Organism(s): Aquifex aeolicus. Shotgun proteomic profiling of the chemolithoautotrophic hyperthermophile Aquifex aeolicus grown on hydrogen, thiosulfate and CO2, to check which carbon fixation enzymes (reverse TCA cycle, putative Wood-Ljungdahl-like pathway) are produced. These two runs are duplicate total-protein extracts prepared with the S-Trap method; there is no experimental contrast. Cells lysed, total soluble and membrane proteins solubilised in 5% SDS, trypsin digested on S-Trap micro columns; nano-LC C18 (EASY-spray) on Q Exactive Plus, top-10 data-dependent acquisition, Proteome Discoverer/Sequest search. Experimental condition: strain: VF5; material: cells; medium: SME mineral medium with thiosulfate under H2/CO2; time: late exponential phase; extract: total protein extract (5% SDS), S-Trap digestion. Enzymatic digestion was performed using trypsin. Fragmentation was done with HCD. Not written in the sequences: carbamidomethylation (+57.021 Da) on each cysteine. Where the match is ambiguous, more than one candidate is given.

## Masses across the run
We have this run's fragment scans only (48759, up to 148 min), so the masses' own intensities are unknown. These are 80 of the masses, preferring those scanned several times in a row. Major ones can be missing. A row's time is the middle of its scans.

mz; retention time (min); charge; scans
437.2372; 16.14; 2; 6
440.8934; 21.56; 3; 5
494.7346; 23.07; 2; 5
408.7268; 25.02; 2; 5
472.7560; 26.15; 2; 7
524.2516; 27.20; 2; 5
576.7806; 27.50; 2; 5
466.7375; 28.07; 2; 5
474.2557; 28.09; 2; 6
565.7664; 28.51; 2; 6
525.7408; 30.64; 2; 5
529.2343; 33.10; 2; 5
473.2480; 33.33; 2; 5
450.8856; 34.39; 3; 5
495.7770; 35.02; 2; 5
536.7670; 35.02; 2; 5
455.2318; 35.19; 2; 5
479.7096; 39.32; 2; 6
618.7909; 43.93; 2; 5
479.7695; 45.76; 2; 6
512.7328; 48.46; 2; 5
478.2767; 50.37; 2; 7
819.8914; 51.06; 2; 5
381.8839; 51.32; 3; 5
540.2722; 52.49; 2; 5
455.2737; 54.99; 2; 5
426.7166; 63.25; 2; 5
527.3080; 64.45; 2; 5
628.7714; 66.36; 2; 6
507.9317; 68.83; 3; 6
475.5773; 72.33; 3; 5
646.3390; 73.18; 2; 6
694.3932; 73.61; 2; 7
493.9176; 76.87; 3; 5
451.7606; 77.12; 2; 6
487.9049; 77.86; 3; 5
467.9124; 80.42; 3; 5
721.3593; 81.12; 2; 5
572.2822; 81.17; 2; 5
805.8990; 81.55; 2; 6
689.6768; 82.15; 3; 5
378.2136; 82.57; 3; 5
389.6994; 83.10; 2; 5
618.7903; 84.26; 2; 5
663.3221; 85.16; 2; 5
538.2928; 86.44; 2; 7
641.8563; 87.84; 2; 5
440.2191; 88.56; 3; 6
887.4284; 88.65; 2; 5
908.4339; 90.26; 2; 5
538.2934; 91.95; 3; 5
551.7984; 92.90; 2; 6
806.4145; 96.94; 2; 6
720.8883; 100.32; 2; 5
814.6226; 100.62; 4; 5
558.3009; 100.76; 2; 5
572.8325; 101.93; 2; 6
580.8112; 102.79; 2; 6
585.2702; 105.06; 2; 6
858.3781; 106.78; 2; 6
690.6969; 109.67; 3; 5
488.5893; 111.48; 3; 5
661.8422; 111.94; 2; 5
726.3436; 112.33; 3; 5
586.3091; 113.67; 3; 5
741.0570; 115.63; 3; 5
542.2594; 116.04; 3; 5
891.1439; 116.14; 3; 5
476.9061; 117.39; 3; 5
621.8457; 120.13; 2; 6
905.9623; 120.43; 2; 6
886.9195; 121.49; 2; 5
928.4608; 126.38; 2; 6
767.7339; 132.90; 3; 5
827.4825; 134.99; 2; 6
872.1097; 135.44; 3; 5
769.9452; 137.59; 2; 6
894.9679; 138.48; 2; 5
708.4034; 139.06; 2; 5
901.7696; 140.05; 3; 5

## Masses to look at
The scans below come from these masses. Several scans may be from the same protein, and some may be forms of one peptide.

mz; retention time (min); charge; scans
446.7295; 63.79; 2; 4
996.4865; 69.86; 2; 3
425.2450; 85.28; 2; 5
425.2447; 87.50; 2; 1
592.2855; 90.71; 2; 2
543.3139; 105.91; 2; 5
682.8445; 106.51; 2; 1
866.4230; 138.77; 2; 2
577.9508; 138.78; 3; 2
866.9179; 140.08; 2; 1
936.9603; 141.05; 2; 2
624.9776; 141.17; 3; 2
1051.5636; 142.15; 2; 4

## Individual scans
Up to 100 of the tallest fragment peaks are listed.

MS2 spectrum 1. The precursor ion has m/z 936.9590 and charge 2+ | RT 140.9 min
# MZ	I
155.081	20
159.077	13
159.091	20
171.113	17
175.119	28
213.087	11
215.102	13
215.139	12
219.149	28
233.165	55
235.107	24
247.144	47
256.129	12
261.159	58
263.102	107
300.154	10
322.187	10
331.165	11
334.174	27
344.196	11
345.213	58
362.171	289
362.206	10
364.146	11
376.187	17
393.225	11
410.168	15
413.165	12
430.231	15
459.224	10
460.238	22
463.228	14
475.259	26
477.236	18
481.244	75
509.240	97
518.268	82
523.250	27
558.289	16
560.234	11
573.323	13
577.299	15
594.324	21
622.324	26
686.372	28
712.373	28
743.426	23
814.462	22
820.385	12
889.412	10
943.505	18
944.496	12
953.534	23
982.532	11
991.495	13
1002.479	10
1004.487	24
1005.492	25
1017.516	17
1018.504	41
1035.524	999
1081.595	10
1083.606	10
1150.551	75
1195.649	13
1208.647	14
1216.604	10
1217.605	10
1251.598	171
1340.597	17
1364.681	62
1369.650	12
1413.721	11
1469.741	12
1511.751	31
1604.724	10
Interpreted peaks:
ion	m/z
y1 +R	175.119
y2 +F	322.187
y3 +A	393.225
y6 +TFA	712.373
y9 +PPE	1035.524
y9++	518.268
y10 +D	1150.551
y11 +T	1251.598
y12 +I	1364.681
y13 +F	1511.751
b2 +FD	263.102
b3 +V	362.171
b4 +F	509.240
b5 +I	622.324
y9-H2O	1017.516
y9-NH3	1018.504
b7-H2O	820.385
a2	235.107
a3	334.174
a4	481.244
a5	594.324
int(DP)	213.087
int(DV)	215.102
int(IT)	215.139
int(VF-CO)	219.149
int(FI-CO)	233.165
int(VF)	247.144
int(FI)	261.159
int(FIT-H2O)	344.196
int(FIT)	362.206
int(FITD)	477.236
Call: FDVFITDPPETFAAFR (confidence 99%)
From: N(4)-bis(aminopropyl)spermidine synthase (bpsA, O67635)

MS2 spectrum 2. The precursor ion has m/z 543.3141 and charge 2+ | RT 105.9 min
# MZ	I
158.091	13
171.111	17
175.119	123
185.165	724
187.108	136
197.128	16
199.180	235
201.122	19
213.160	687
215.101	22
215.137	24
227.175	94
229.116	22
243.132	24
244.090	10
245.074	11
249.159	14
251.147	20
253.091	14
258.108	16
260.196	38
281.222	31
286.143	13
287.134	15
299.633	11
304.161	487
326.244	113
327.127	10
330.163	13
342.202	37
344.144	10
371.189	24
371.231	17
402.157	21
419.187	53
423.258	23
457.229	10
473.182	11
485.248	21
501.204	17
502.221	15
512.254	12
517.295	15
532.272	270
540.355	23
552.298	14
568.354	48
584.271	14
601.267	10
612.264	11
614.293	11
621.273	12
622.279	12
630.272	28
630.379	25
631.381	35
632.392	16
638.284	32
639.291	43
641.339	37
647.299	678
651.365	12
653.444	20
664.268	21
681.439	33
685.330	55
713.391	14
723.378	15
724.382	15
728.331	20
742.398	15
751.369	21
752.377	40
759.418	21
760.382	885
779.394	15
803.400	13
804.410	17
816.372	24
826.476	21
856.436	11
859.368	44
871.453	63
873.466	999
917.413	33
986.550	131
Interpreted peaks:
ion	m/z
y1 +R	175.119
y2 +E	304.161
y3 +D	419.187
y4 +I	532.272
y5 +D	647.299
y6 +I	760.382
y7 +I	873.466
y8 +L	986.550
b2 +VL	213.160
b3 +I	326.244
y1-NH3	158.091
y2-NH3	287.134
y3-NH3	402.157
y5-NH3	630.272
y7-NH3	856.436
a2	185.165
int(LI-CO)	199.180
int(ID-CO)	201.122
int(LI)	227.175
int(ID)	229.116
int(DE)	245.074
int(IID)	342.202
int(DID)	344.144
int(IDID)	457.229
Call: VLIIDIDER (confidence 99%)
From: N(4)-bis(aminopropyl)spermidine synthase (bpsA, O67635)

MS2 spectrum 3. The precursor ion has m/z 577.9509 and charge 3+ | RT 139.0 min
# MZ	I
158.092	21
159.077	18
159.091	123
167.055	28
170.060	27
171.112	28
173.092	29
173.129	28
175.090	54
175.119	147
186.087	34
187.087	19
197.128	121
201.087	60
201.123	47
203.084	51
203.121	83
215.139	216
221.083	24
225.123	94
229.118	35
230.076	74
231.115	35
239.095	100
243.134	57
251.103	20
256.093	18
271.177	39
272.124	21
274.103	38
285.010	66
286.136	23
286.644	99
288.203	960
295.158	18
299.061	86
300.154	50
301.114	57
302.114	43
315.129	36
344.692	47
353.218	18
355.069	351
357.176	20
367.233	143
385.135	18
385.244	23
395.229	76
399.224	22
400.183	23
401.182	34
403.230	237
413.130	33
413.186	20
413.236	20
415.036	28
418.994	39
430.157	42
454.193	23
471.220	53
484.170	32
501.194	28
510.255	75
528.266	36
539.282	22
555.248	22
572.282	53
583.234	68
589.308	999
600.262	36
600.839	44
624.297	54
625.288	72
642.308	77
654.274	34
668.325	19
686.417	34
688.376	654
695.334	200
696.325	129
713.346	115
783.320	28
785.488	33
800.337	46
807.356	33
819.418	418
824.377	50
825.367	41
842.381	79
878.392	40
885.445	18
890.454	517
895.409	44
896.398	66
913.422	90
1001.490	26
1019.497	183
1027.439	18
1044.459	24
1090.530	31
Interpreted peaks:
ion	m/z
y1 +R	175.119
y2 +L	288.203
y3 +D	403.230
y4 +W	589.308
y4++	295.158
y5 +V	688.376
y5++	344.692
y6 +M	819.418
y7 +A	890.454
y8 +E	1019.497
y8++	510.255
y9 +A	1090.530
b2 +EL	243.134
b3 +G	300.154
b4 +I	413.236
b5 +D	528.266
b6 +N	642.308
b7 +A	713.346
b8 +E	842.381
b9 +A	913.422
b10 +M	1044.459
y1-NH3	158.092
y2-NH3	271.177
y4-NH3++	286.644
y8-H2O	1001.490
b2-H2O	225.123
b4-H2O	395.229
b6-H2O	624.297
b7-H2O	695.334
b7-NH3	696.325
b8-H2O	824.377
b8-NH3	825.367
b9-H2O	895.409
b9-NH3	896.398
b10-NH3	1027.439
a2	215.139
a4	385.244
int(LG)	171.112
int(AE-CO)	173.092
int(AM-CO)	175.090
int(NA)	186.087
int(AE)	201.087
int(ID-CO)	201.123
int(AM)	203.084
int(MV-CO)	203.121
int(ID)	229.118
int(DN)	230.076
int(MV)	231.115
int(AEA)	272.124
int(DNA)	301.114
int(WD)	302.114
int(NAE)	315.129
int(LGID)	399.224
int(GIDN)	400.183
int(VWD)	401.182
int(DNAE)	430.157
imm W	159.091
Call: ELGIDNAEAMVWDLR (confidence 99%)
From: N(4)-bis(aminopropyl)spermidine synthase (bpsA, O67635)

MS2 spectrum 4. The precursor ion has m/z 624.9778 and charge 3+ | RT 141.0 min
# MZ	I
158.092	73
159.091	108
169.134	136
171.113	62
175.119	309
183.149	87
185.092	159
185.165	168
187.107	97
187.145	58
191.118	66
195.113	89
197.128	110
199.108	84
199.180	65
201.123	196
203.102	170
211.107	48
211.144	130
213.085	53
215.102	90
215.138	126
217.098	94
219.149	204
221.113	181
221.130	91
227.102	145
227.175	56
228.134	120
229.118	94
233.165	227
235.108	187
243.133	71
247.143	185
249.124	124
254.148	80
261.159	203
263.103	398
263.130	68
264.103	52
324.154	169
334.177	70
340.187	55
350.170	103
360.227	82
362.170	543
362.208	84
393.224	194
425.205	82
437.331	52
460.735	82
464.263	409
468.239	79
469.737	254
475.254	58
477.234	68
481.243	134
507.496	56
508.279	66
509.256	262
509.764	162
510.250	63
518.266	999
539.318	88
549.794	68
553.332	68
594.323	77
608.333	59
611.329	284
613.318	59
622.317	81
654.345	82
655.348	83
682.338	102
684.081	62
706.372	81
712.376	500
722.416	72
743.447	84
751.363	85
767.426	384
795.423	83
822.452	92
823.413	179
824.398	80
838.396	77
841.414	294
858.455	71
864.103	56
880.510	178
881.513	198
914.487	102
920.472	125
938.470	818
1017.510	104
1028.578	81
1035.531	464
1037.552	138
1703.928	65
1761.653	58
The same neutral mass as scan 1, in a different charge state and at about the same time. The peaks in common include that scan's b2, b3, b5, y1, y3, y6, y9 and y9++.
Interpreted peaks:
ion	m/z
y1 +R	175.119
y3 +AF	393.224
y4 +A	464.263
y5 +F	611.329
y6 +T	712.376
y7 +E	841.414
y8 +P	938.470
y8++	469.737
y9 +P	1035.531
y9++	518.266
b2 +FD	263.103
b3 +V	362.170
b5 +FI	622.317
b7 +TD	838.396
y1-NH3	158.092
y7-H2O	823.413
y7-NH3	824.398
y8-H2O	920.472
y8-H2O++	460.735
y9-H2O	1017.510
y9-H2O++	509.256
a2	235.108
a3	334.177
a5	594.323
int(DP-CO)	185.092
int(DV-CO)	187.107
int(IT-CO)	187.145
int(PP)	195.113
int(IT-H2O)	197.128
int(PE-CO)	199.108
int(DP)	213.085
int(DV)	215.102
int(IT)	215.138
int(VF-CO)	219.149
int(PE)	227.102
int(FI-CO)	233.165
int(VF)	247.143
int(TF)	249.124
int(FI)	261.159
int(PPE)	324.154
int(VFI)	360.227
int(FIT)	362.208
int(PPET)	425.205
int(DVFI)	475.254
int(FITD)	477.234
Call: FDVFITDPPETFAAFR (confidence 99%)
From: N(4)-bis(aminopropyl)spermidine synthase (bpsA, O67635)

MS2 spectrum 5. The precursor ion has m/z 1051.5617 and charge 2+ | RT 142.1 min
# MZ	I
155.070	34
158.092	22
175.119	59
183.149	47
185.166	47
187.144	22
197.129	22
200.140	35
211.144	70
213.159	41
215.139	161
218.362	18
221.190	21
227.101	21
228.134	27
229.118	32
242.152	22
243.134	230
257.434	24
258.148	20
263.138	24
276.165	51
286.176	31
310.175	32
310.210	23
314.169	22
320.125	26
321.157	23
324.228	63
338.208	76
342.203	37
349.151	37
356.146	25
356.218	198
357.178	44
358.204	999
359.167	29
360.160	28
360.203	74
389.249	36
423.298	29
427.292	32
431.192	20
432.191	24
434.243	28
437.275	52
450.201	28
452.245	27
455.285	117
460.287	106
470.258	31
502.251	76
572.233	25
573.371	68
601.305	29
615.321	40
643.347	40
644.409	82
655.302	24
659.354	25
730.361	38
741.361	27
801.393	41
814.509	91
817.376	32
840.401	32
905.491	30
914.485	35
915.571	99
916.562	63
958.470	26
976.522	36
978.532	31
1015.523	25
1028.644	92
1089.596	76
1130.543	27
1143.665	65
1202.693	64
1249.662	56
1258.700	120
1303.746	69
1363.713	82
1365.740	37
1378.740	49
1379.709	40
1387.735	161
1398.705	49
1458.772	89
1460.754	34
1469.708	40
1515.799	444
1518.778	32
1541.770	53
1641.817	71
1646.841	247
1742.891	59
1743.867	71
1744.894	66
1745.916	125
Interpreted peaks:
ion	m/z
y1 +R	175.119
y2 +T	276.165
y3 +L	389.249
y4 +A	460.287
y5 +I	573.371
y6 +A	644.409
y8 +GL	814.509
y9 +T	915.571
y10 +L	1028.644
y11 +D	1143.665
y12 +D	1258.700
y13 +E	1387.735
y14 +A	1458.772
y15 +G	1515.799
y16 +M	1646.841
y17 +V	1745.916
b2 +EI	243.134
b3 +I	356.218
b4 +V	455.285
b6 +MG	643.347
b16	1641.817
y1-NH3	158.092
b3-H2O	338.208
b4-H2O	437.275
a2	215.139
a4	427.292
int(IV-CO)	185.166
int(IV)	213.159
int(DL)	229.118
int(ALT)	286.176
Call: EIIVMGAEDDLTGLAIALTR isolated at M+1 (confidence 99%)
From: N(4)-bis(aminopropyl)spermidine synthase (bpsA, O67635)

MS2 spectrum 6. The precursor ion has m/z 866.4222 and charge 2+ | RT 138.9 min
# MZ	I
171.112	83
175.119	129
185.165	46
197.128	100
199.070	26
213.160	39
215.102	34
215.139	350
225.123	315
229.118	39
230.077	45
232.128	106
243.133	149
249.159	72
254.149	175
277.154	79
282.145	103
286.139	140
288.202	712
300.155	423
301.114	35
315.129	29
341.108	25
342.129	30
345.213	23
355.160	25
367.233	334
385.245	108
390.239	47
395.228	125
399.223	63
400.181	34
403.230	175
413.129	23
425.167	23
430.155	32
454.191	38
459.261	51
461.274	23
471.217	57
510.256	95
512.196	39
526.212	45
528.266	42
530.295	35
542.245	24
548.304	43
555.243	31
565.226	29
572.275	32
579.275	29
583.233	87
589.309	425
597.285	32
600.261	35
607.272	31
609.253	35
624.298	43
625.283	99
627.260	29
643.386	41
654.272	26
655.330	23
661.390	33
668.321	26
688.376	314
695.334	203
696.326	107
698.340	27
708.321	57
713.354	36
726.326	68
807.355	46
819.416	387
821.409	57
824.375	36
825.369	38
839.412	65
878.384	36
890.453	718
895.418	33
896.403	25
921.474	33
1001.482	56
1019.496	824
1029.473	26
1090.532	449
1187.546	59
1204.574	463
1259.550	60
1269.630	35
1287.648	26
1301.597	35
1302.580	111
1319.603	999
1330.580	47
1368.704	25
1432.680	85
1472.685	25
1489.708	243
Same neutral mass as scan 3, at another charge and at about the same time. The peaks in common include scan 3's y3, y4, y5, y6, y7, y8, y8++ and y9.
Interpreted peaks:
ion	m/z
y1 +R	175.119
y2 +L	288.202
y3 +D	403.230
y4 +W	589.309
y5 +V	688.376
y6 +M	819.416
y7 +A	890.453
y8 +E	1019.496
y8++	510.256
y9 +A	1090.532
y10 +N	1204.574
y11 +D	1319.603
y12 +I	1432.680
y13 +G	1489.708
b2 +EL	243.133
b3 +G	300.155
b5 +ID	528.266
y8-H2O	1001.482
y10-NH3	1187.546
y11-H2O	1301.597
y11-NH3	1302.580
y13-NH3	1472.685
b2-H2O	225.123
b3-H2O	282.145
b4-H2O	395.228
b6-H2O	624.298
b6-NH3	625.283
b7-H2O	695.334
b8-H2O	824.375
b9-H2O	895.418
b9-NH3	896.403
a2	215.139
int(LG)	171.112
int(ID)	229.118
int(DN)	230.077
int(GID)	286.139
int(DNA)	301.114
int(NAE)	315.129
int(LGID)	399.223
int(GIDN)	400.181
int(DNAE)	430.155
Call: ELGIDNAEAMVWDLR (confidence 99%)
From: N(4)-bis(aminopropyl)spermidine synthase (bpsA, O67635)

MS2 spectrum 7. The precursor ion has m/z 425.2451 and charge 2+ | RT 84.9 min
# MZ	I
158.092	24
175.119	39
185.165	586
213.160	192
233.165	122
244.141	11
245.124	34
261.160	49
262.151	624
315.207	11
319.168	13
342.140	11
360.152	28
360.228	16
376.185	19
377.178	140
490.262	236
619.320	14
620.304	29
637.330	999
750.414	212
Interpreted peaks:
ion	m/z
y1 +R	175.119
y2 +S	262.151
y3 +D	377.178
y4 +L	490.262
y5 +F	637.330
y5++	319.168
y6 +L	750.414
b2 +VL	213.160
b3 +F	360.228
y1-NH3	158.092
y2-H2O	244.141
y2-NH3	245.124
y3-NH3	360.152
y5-H2O	619.320
y5-NH3	620.304
a2	185.165
int(LF-CO)	233.165
int(LF)	261.160
int(FLD)	376.185
Call: VLFLDSR (confidence 99%)
From: N(4)-bis(aminopropyl)spermidine synthase (bpsA, O67635)

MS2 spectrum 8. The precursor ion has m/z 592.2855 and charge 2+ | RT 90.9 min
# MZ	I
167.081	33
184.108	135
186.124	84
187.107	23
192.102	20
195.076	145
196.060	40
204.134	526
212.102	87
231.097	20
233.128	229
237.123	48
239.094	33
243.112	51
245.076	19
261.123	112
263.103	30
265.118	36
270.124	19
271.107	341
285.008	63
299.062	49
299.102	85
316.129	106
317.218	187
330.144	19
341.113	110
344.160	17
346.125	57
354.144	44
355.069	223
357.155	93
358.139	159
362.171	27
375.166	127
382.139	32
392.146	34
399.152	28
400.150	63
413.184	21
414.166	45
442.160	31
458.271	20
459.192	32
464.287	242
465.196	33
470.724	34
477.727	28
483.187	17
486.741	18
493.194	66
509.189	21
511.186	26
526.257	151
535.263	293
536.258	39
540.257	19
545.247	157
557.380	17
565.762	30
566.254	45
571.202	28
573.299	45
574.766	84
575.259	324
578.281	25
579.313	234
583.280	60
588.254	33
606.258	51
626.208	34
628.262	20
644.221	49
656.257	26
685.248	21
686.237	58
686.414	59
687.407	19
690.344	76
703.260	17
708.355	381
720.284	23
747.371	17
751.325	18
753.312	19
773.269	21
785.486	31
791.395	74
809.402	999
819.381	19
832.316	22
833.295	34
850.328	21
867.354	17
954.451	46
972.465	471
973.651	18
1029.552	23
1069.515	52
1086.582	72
Interpreted peaks:
ion	m/z
y2 +GK	204.134
y3 +L	317.218
y4 +F	464.287
y5 +D	579.313
y6 +E	708.355
y7 +T	809.402
y8 +Y	972.465
y8++	486.741
y9 +P	1069.515
y9++	535.263
b2 +NP	212.102
b3 +Y	375.166
b6 +TED	720.284
b7 +F	867.354
y2-H2O	186.124
y2-NH3	187.107
y6-H2O	690.344
y7-H2O	791.395
y8-H2O	954.451
y8-H2O++	477.727
y9-H2O++	526.257
b2-NH3	195.076
b3-H2O	357.155
b3-NH3	358.139
b6-NH3	703.260
b7-NH3	850.328
a2	184.108
p-H2O++	583.280
int(TE)	231.097
int(PY-CO)	233.128
int(YT-CO)	237.123
int(ED)	245.076
int(PY)	261.123
int(DF)	263.103
int(YT)	265.118
int(PYT-H2O)	344.160
int(TED)	346.125
int(PYT)	362.171
int(EDF)	392.146
int(TEDF)	493.194
int(YTED)	509.189
int(PYTEDF)	753.312
Call: NPYTEDFLGK (confidence 99%)
From: N(4)-bis(aminopropyl)spermidine synthase (bpsA, O67635)

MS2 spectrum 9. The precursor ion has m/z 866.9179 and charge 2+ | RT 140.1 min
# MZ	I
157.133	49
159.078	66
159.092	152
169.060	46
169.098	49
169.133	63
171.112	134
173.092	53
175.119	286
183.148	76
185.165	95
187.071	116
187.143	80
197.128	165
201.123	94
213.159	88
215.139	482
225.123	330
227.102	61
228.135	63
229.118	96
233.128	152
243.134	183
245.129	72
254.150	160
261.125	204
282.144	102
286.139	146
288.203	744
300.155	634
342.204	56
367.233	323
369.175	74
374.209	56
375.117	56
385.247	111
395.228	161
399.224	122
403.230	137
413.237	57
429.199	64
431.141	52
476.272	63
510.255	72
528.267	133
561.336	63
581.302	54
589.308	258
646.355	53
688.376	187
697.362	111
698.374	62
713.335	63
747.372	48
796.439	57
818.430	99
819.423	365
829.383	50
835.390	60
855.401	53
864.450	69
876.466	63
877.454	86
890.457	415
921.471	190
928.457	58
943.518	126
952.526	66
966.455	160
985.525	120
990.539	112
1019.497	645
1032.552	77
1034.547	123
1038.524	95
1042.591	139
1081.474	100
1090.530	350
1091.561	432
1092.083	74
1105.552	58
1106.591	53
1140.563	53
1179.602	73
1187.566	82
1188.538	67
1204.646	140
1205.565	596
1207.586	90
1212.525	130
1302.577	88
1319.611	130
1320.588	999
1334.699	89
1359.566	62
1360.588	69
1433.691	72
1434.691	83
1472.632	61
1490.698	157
Against scan 3, the neutral mass is about 0.99 Da heavier. Shared peaks include scan 3's y3, y4, y5, y6, y7, y8, y8++ and y9.
Interpreted peaks:
ion	m/z
y1 +R	175.119
y2 +L	288.203
y3 +D	403.230
y4 +W	589.308
y5 +V	688.376
y6 +M	819.423
y7 +A	890.457
y8 +E	1019.497
y8++	510.255
y9 +A	1090.530
y10 +N[Deamidated]	1205.565
y11 +D	1320.588
y13 +GI	1490.698
b2 +EL	243.134
b3 +G	300.155
b4 +I	413.237
b5 +D	528.267
y10-NH3	1188.538
y11-H2O	1302.577
b2-H2O	225.123
b3-H2O	282.144
b4-H2O	395.228
a2	215.139
a4	385.247
int(N[Deamidated]A-CO)	159.078
int(LG)	171.112
int(N[Deamidated]A)	187.071
int(ID-CO)	201.123
int(ID)	229.118
int(GID)	286.139
int(LGID)	399.224
int(DN[Deamidated]AE)	431.141
imm W	159.092
Call: ELGIDN[Deamidated]AEAMVWDLR (confidence 99%)
From: N(4)-bis(aminopropyl)spermidine synthase (bpsA, O67635)

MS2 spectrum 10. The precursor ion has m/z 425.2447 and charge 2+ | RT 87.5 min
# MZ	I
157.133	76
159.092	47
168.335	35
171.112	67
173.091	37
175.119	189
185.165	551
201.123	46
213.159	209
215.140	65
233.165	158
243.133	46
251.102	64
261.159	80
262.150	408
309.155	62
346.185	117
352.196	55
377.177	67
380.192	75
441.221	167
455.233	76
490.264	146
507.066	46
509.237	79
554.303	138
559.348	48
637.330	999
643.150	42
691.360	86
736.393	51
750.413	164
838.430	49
The same precursor as scan 7, but 3 min later. Shared peaks include that scan's b2, y1, y2, y3, y4, y5 and y6.
Interpreted peaks:
ion	m/z
y1 +R	175.119
y2 +S	262.150
y3 +D	377.177
y4 +L	490.264
y5 +F	637.330
y6 +L	750.413
b2 +VL	213.159
a2	185.165
int(LF-CO)	233.165
int(LF)	261.159
Call: VLFLDSR (confidence 99%)
From: N(4)-bis(aminopropyl)spermidine synthase (bpsA, O67635)

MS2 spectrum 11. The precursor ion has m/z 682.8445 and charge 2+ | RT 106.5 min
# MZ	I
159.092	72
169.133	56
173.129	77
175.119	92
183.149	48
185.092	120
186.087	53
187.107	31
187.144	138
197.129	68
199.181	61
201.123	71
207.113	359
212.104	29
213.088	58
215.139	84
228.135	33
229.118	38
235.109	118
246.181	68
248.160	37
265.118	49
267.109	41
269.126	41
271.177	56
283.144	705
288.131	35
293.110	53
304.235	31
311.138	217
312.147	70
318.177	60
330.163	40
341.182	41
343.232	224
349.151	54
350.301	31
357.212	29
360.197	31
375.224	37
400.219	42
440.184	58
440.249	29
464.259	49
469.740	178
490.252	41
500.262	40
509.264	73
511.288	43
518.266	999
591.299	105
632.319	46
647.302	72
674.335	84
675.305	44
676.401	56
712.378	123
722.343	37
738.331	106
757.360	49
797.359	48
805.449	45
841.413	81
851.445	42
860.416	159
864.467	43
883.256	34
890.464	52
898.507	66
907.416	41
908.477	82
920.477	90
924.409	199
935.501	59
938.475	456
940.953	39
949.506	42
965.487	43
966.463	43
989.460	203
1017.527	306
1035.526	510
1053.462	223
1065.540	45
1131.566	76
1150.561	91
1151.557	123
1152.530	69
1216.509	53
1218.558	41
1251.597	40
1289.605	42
Relative to scan 1, the neutral mass is about 508.23 Da lighter. Recurring here: that scan's y1, y6, y9, y9++, y10 and y11.
Interpreted peaks:
ion	m/z
y1 +R	175.119
y4 +AAF	464.259
y6 +TF	712.378
y7 +E	841.413
y8 +P	938.475
y8++	469.740
y9 +P	1035.526
y9++	518.266
y10 +D	1150.561
y11 +T	1251.597
b2 +IT	215.139
b3 +D	330.163
y9-H2O++	509.264
b2-H2O	197.129
a2	187.144
p-NH3++	674.335
y10 iso1	1151.557
Call: ITDPPETFAAFR (confidence 99%)
From: N(4)-bis(aminopropyl)spermidine synthase (bpsA, O67635)

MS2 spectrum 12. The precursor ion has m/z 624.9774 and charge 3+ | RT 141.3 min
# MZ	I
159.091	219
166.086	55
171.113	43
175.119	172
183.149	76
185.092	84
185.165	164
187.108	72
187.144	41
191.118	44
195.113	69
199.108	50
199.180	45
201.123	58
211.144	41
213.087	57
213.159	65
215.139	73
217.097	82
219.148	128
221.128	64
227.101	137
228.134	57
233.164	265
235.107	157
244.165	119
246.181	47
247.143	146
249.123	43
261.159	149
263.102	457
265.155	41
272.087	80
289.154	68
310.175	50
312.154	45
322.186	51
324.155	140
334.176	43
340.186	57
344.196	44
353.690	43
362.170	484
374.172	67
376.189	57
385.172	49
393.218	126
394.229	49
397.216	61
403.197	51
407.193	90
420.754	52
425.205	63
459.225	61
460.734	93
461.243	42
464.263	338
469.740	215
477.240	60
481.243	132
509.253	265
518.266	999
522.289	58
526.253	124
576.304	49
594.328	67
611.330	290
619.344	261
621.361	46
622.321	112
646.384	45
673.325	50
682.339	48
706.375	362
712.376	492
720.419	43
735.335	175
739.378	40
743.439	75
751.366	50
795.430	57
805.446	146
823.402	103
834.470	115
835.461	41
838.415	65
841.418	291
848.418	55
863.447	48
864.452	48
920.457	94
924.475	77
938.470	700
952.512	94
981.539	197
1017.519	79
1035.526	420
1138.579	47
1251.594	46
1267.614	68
Same precursor as scan 4 and at about the same time. Shared peaks include scan 4's y4, y5, y6, y7, y8, y8++, y9 and y9++.
Interpreted peaks:
ion	m/z
y1 +R	175.119
y2 +F	322.186
y4 +AA	464.263
y5 +F	611.330
y6 +T	712.376
y7 +E	841.418
y8 +P	938.470
y8++	469.740
y9 +P	1035.526
y9++	518.266
y11 +TD	1251.594
b2 +FD	263.102
b3 +V	362.170
b5 +FI	622.321
y7-H2O	823.402
y8-H2O	920.457
y8-H2O++	460.734
y9-H2O	1017.519
a2	235.107
a3	334.176
a5	594.328
int(DP-CO)	185.092
int(IT-CO)	187.144
int(PP)	195.113
int(PE-CO)	199.108
int(DP)	213.087
int(IT)	215.139
int(VF-CO)	219.148
int(TF-CO)	221.128
int(PE)	227.101
int(FI-CO)	233.164
int(VF)	247.143
int(TF)	249.123
int(FI)	261.159
int(PPE)	324.155
int(PPET)	425.205
Call: FDVFITDPPETFAAFR (confidence 99%)
From: N(4)-bis(aminopropyl)spermidine synthase (bpsA, O67635)

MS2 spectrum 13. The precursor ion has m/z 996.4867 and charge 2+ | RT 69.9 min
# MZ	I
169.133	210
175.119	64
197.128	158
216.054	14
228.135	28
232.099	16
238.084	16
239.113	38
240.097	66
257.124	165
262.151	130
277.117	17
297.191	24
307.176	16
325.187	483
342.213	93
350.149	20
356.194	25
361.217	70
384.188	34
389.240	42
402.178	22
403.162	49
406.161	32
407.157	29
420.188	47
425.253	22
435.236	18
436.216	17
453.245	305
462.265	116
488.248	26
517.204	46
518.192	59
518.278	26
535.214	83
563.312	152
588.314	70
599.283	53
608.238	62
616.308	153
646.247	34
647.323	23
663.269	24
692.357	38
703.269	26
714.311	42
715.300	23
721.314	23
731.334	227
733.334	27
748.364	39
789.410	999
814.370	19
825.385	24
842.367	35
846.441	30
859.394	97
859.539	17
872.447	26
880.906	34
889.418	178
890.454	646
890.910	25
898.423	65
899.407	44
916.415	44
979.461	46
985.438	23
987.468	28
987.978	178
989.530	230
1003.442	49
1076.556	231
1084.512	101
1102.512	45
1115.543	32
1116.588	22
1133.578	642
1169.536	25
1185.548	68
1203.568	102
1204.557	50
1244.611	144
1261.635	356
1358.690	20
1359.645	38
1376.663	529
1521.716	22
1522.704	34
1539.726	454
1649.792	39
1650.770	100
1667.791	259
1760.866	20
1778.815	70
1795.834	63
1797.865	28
Interpreted peaks:
ion	m/z
y1 +R	175.119
y2 +S	262.151
y3 +V	361.217
y4 +T	462.265
y5 +T	563.312
y6 +E	692.357
y7 +P	789.410
y8 +T	890.454
y9 +V	989.530
y10 +S	1076.556
y11 +G	1133.578
y12 +Q	1261.635
y13 +D	1376.663
y14 +Y	1539.726
y15 +Q	1667.791
y16 +Q	1795.834
y16++	898.423
b2 +PV	197.128
b3 +Q	325.187
b4 +Q	453.245
b5 +Y	616.308
b6 +D	731.334
b7 +Q	859.394
b8 +G	916.415
b9 +S	1003.442
b10 +V	1102.512
b11 +T	1203.568
y8-H2O	872.447
y12-NH3	1244.611
y13-NH3	1359.645
y14-H2O	1521.716
y14-NH3	1522.704
y15-NH3	1650.770
y15-H2O++	825.385
y16-NH3	1778.815
y16-H2O++	889.418
b3-H2O	307.176
b4-H2O	435.236
b4-NH3	436.216
b5-NH3	599.283
b6-NH3	714.311
b7-NH3	842.367
b9-H2O	985.438
b10-H2O	1084.512
b11-H2O	1185.548
a2	169.133
a3	297.191
a4	425.253
a5	588.314
p-NH3++	987.978
int(VQ)	228.135
int(QQ)	257.124
int(VQQ)	356.194
int(QYD)	407.157
int(QQY)	420.188
int(QQYD)	535.214
Call: PVQQYDQGSVTPETTVSR (confidence 99%)
From: N(4)-bis(aminopropyl)spermidine synthase (bpsA, O67635)

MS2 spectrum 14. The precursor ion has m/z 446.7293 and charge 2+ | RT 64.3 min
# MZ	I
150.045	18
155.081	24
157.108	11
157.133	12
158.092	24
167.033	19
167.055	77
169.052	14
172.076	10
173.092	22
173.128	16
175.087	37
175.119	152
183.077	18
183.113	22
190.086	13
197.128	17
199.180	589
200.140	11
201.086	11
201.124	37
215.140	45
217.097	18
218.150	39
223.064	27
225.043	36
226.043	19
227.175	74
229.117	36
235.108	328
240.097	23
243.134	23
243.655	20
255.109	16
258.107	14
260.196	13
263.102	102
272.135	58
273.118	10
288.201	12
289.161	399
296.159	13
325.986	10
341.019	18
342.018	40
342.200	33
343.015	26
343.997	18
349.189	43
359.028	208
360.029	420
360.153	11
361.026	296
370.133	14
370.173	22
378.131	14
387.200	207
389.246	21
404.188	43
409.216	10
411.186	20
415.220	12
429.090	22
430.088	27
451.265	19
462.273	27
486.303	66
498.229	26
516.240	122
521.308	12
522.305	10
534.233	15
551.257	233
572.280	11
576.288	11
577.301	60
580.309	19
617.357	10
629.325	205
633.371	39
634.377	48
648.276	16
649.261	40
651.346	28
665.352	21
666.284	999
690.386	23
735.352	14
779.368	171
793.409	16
Interpreted peaks:
ion	m/z
y1 +R	175.119
y2 +N	289.161
y3 +D	404.188
y4 +F	551.257
y5 +D	666.284
y6 +I	779.368
b2 +LI	227.175
b3 +D	342.200
y1-H2O	157.108
y1-NH3	158.092
y2-NH3	272.135
y4-NH3	534.233
y5-H2O	648.276
y5-NH3	649.261
a2	199.180
int(ID-CO)	201.124
int(ID)	229.117
int(DF-CO)	235.108
int(DF)	263.102
int(DFD)	378.131
Call: LIDFDNR (confidence 99%)
From: N(4)-bis(aminopropyl)spermidine synthase (bpsA, O67635)

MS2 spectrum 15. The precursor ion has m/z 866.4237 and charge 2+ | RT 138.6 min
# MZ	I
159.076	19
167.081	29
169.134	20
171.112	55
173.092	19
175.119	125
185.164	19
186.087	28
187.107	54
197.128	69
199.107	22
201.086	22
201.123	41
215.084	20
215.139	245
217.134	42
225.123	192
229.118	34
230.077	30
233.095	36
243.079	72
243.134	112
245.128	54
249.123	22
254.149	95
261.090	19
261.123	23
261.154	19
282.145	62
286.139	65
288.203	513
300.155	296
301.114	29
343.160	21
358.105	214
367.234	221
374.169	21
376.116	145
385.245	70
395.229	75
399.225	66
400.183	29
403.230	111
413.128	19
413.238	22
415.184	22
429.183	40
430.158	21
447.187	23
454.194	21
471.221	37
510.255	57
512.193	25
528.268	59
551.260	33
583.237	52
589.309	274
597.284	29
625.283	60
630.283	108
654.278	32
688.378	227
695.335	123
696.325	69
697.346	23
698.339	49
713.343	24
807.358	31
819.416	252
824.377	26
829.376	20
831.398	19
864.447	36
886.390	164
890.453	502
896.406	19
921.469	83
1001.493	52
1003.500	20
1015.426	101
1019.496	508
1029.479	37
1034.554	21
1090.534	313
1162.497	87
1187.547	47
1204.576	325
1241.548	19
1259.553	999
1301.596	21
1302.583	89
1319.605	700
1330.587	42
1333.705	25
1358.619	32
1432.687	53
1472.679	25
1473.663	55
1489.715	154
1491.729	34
Same neutral mass as scan 3, at another charge and at about the same time. Recurring here: scan 3's y3, y4, y5, y6, y7, y8, y8++ and y9.
Interpreted peaks:
ion	m/z
y1 +R	175.119
y2 +L	288.203
y3 +D	403.230
y4 +W	589.309
y5 +V	688.378
y6 +M	819.416
y7 +A	890.453
y8 +E	1019.496
y8++	510.255
y9 +A	1090.534
y10 +N	1204.576
y11 +D	1319.605
y12 +I	1432.687
y13 +G	1489.715
b2 +EL	243.134
b3 +G	300.155
b4 +I	413.238
b5 +D	528.268
b7 +NA	713.343
y8-H2O	1001.493
y10-NH3	1187.547
y11-H2O	1301.596
y11-NH3	1302.583
y13-NH3	1472.679
b2-H2O	225.123
b3-H2O	282.145
b4-H2O	395.229
b6-NH3	625.283
b7-H2O	695.335
b7-NH3	696.325
b8-H2O	824.377
b9-NH3	896.406
a2	215.139
a4	385.245
int(LG)	171.112
int(AE-CO)	173.092
int(NA)	186.087
int(AE)	201.086
int(ID-CO)	201.123
int(ID)	229.118
int(DN)	230.077
int(GID)	286.139
int(DNA)	301.114
int(IDN)	343.160
int(LGID)	399.225
int(GIDN)	400.183
int(DNAE)	430.158
Call: ELGIDNAEAMVWDLR (confidence 99%)
From: N(4)-bis(aminopropyl)spermidine synthase (bpsA, O67635)
Likely co-fragmented peptide: EMDVPFEGMFSTMGR (2+), giving b2 261.090, b3 376.116, y5 551.260, y8 886.390, y9 1015.426, y10 1162.497, y11 1259.553, y12 1358.619

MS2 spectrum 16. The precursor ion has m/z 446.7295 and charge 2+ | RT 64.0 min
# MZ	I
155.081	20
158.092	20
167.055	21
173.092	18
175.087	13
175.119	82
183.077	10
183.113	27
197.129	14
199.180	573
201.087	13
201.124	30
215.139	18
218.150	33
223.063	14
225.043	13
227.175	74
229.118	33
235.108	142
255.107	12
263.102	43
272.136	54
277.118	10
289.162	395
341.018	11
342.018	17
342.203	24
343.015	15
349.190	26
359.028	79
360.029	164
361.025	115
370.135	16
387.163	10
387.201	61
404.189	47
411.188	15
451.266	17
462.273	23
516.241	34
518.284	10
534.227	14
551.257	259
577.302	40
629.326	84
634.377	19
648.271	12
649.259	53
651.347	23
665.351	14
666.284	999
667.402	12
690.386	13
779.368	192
Same precursor as scan 14 and at about the same time. The peaks in common include that scan's b2, b3, y1, y2, y3, y4, y5 and y6.
Interpreted peaks:
ion	m/z
y1 +R	175.119
y2 +N	289.162
y3 +D	404.189
y4 +F	551.257
y5 +D	666.284
y6 +I	779.368
b2 +LI	227.175
b3 +D	342.203
y1-NH3	158.092
y2-NH3	272.136
y3-NH3	387.163
y4-NH3	534.227
y5-H2O	648.271
y5-NH3	649.259
a2	199.180
int(ID-CO)	201.124
int(ID)	229.118
int(DF-CO)	235.108
int(DF)	263.102
Call: LIDFDNR (confidence 99%)
From: N(4)-bis(aminopropyl)spermidine synthase (bpsA, O67635)

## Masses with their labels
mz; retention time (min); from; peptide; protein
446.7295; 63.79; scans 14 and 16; LIDFDNR; bpsA
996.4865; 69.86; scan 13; PVQQYDQGSVTPETTVSR; bpsA
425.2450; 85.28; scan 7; VLFLDSR; bpsA
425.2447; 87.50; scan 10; VLFLDSR; bpsA
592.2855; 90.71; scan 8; NPYTEDFLGK; bpsA
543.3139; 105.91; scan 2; VLIIDIDER; bpsA
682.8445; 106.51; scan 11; ITDPPETFAAFR; bpsA
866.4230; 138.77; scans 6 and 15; ELGIDNAEAMVWDLR; bpsA
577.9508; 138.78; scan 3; ELGIDNAEAMVWDLR; bpsA
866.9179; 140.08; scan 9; ELGIDN[Deamidated]AEAMVWDLR; bpsA
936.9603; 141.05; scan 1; FDVFITDPPETFAAFR; bpsA
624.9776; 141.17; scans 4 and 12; FDVFITDPPETFAAFR; bpsA
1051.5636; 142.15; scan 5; EIIVMGAEDDLTGLAIALTR isolated at M+1; bpsA

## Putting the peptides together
- Scans 1, 2, 3, 4, 5, 6, 7, 8, 9, 10, 11, 12, 13, 14, 15 and 16: 9 peptides of N(4)-bis(aminopropyl)spermidine synthase (bpsA, O67635). These scans cover residues 125-149, 156-175, 180-195 and 199-239 of its 355 residues.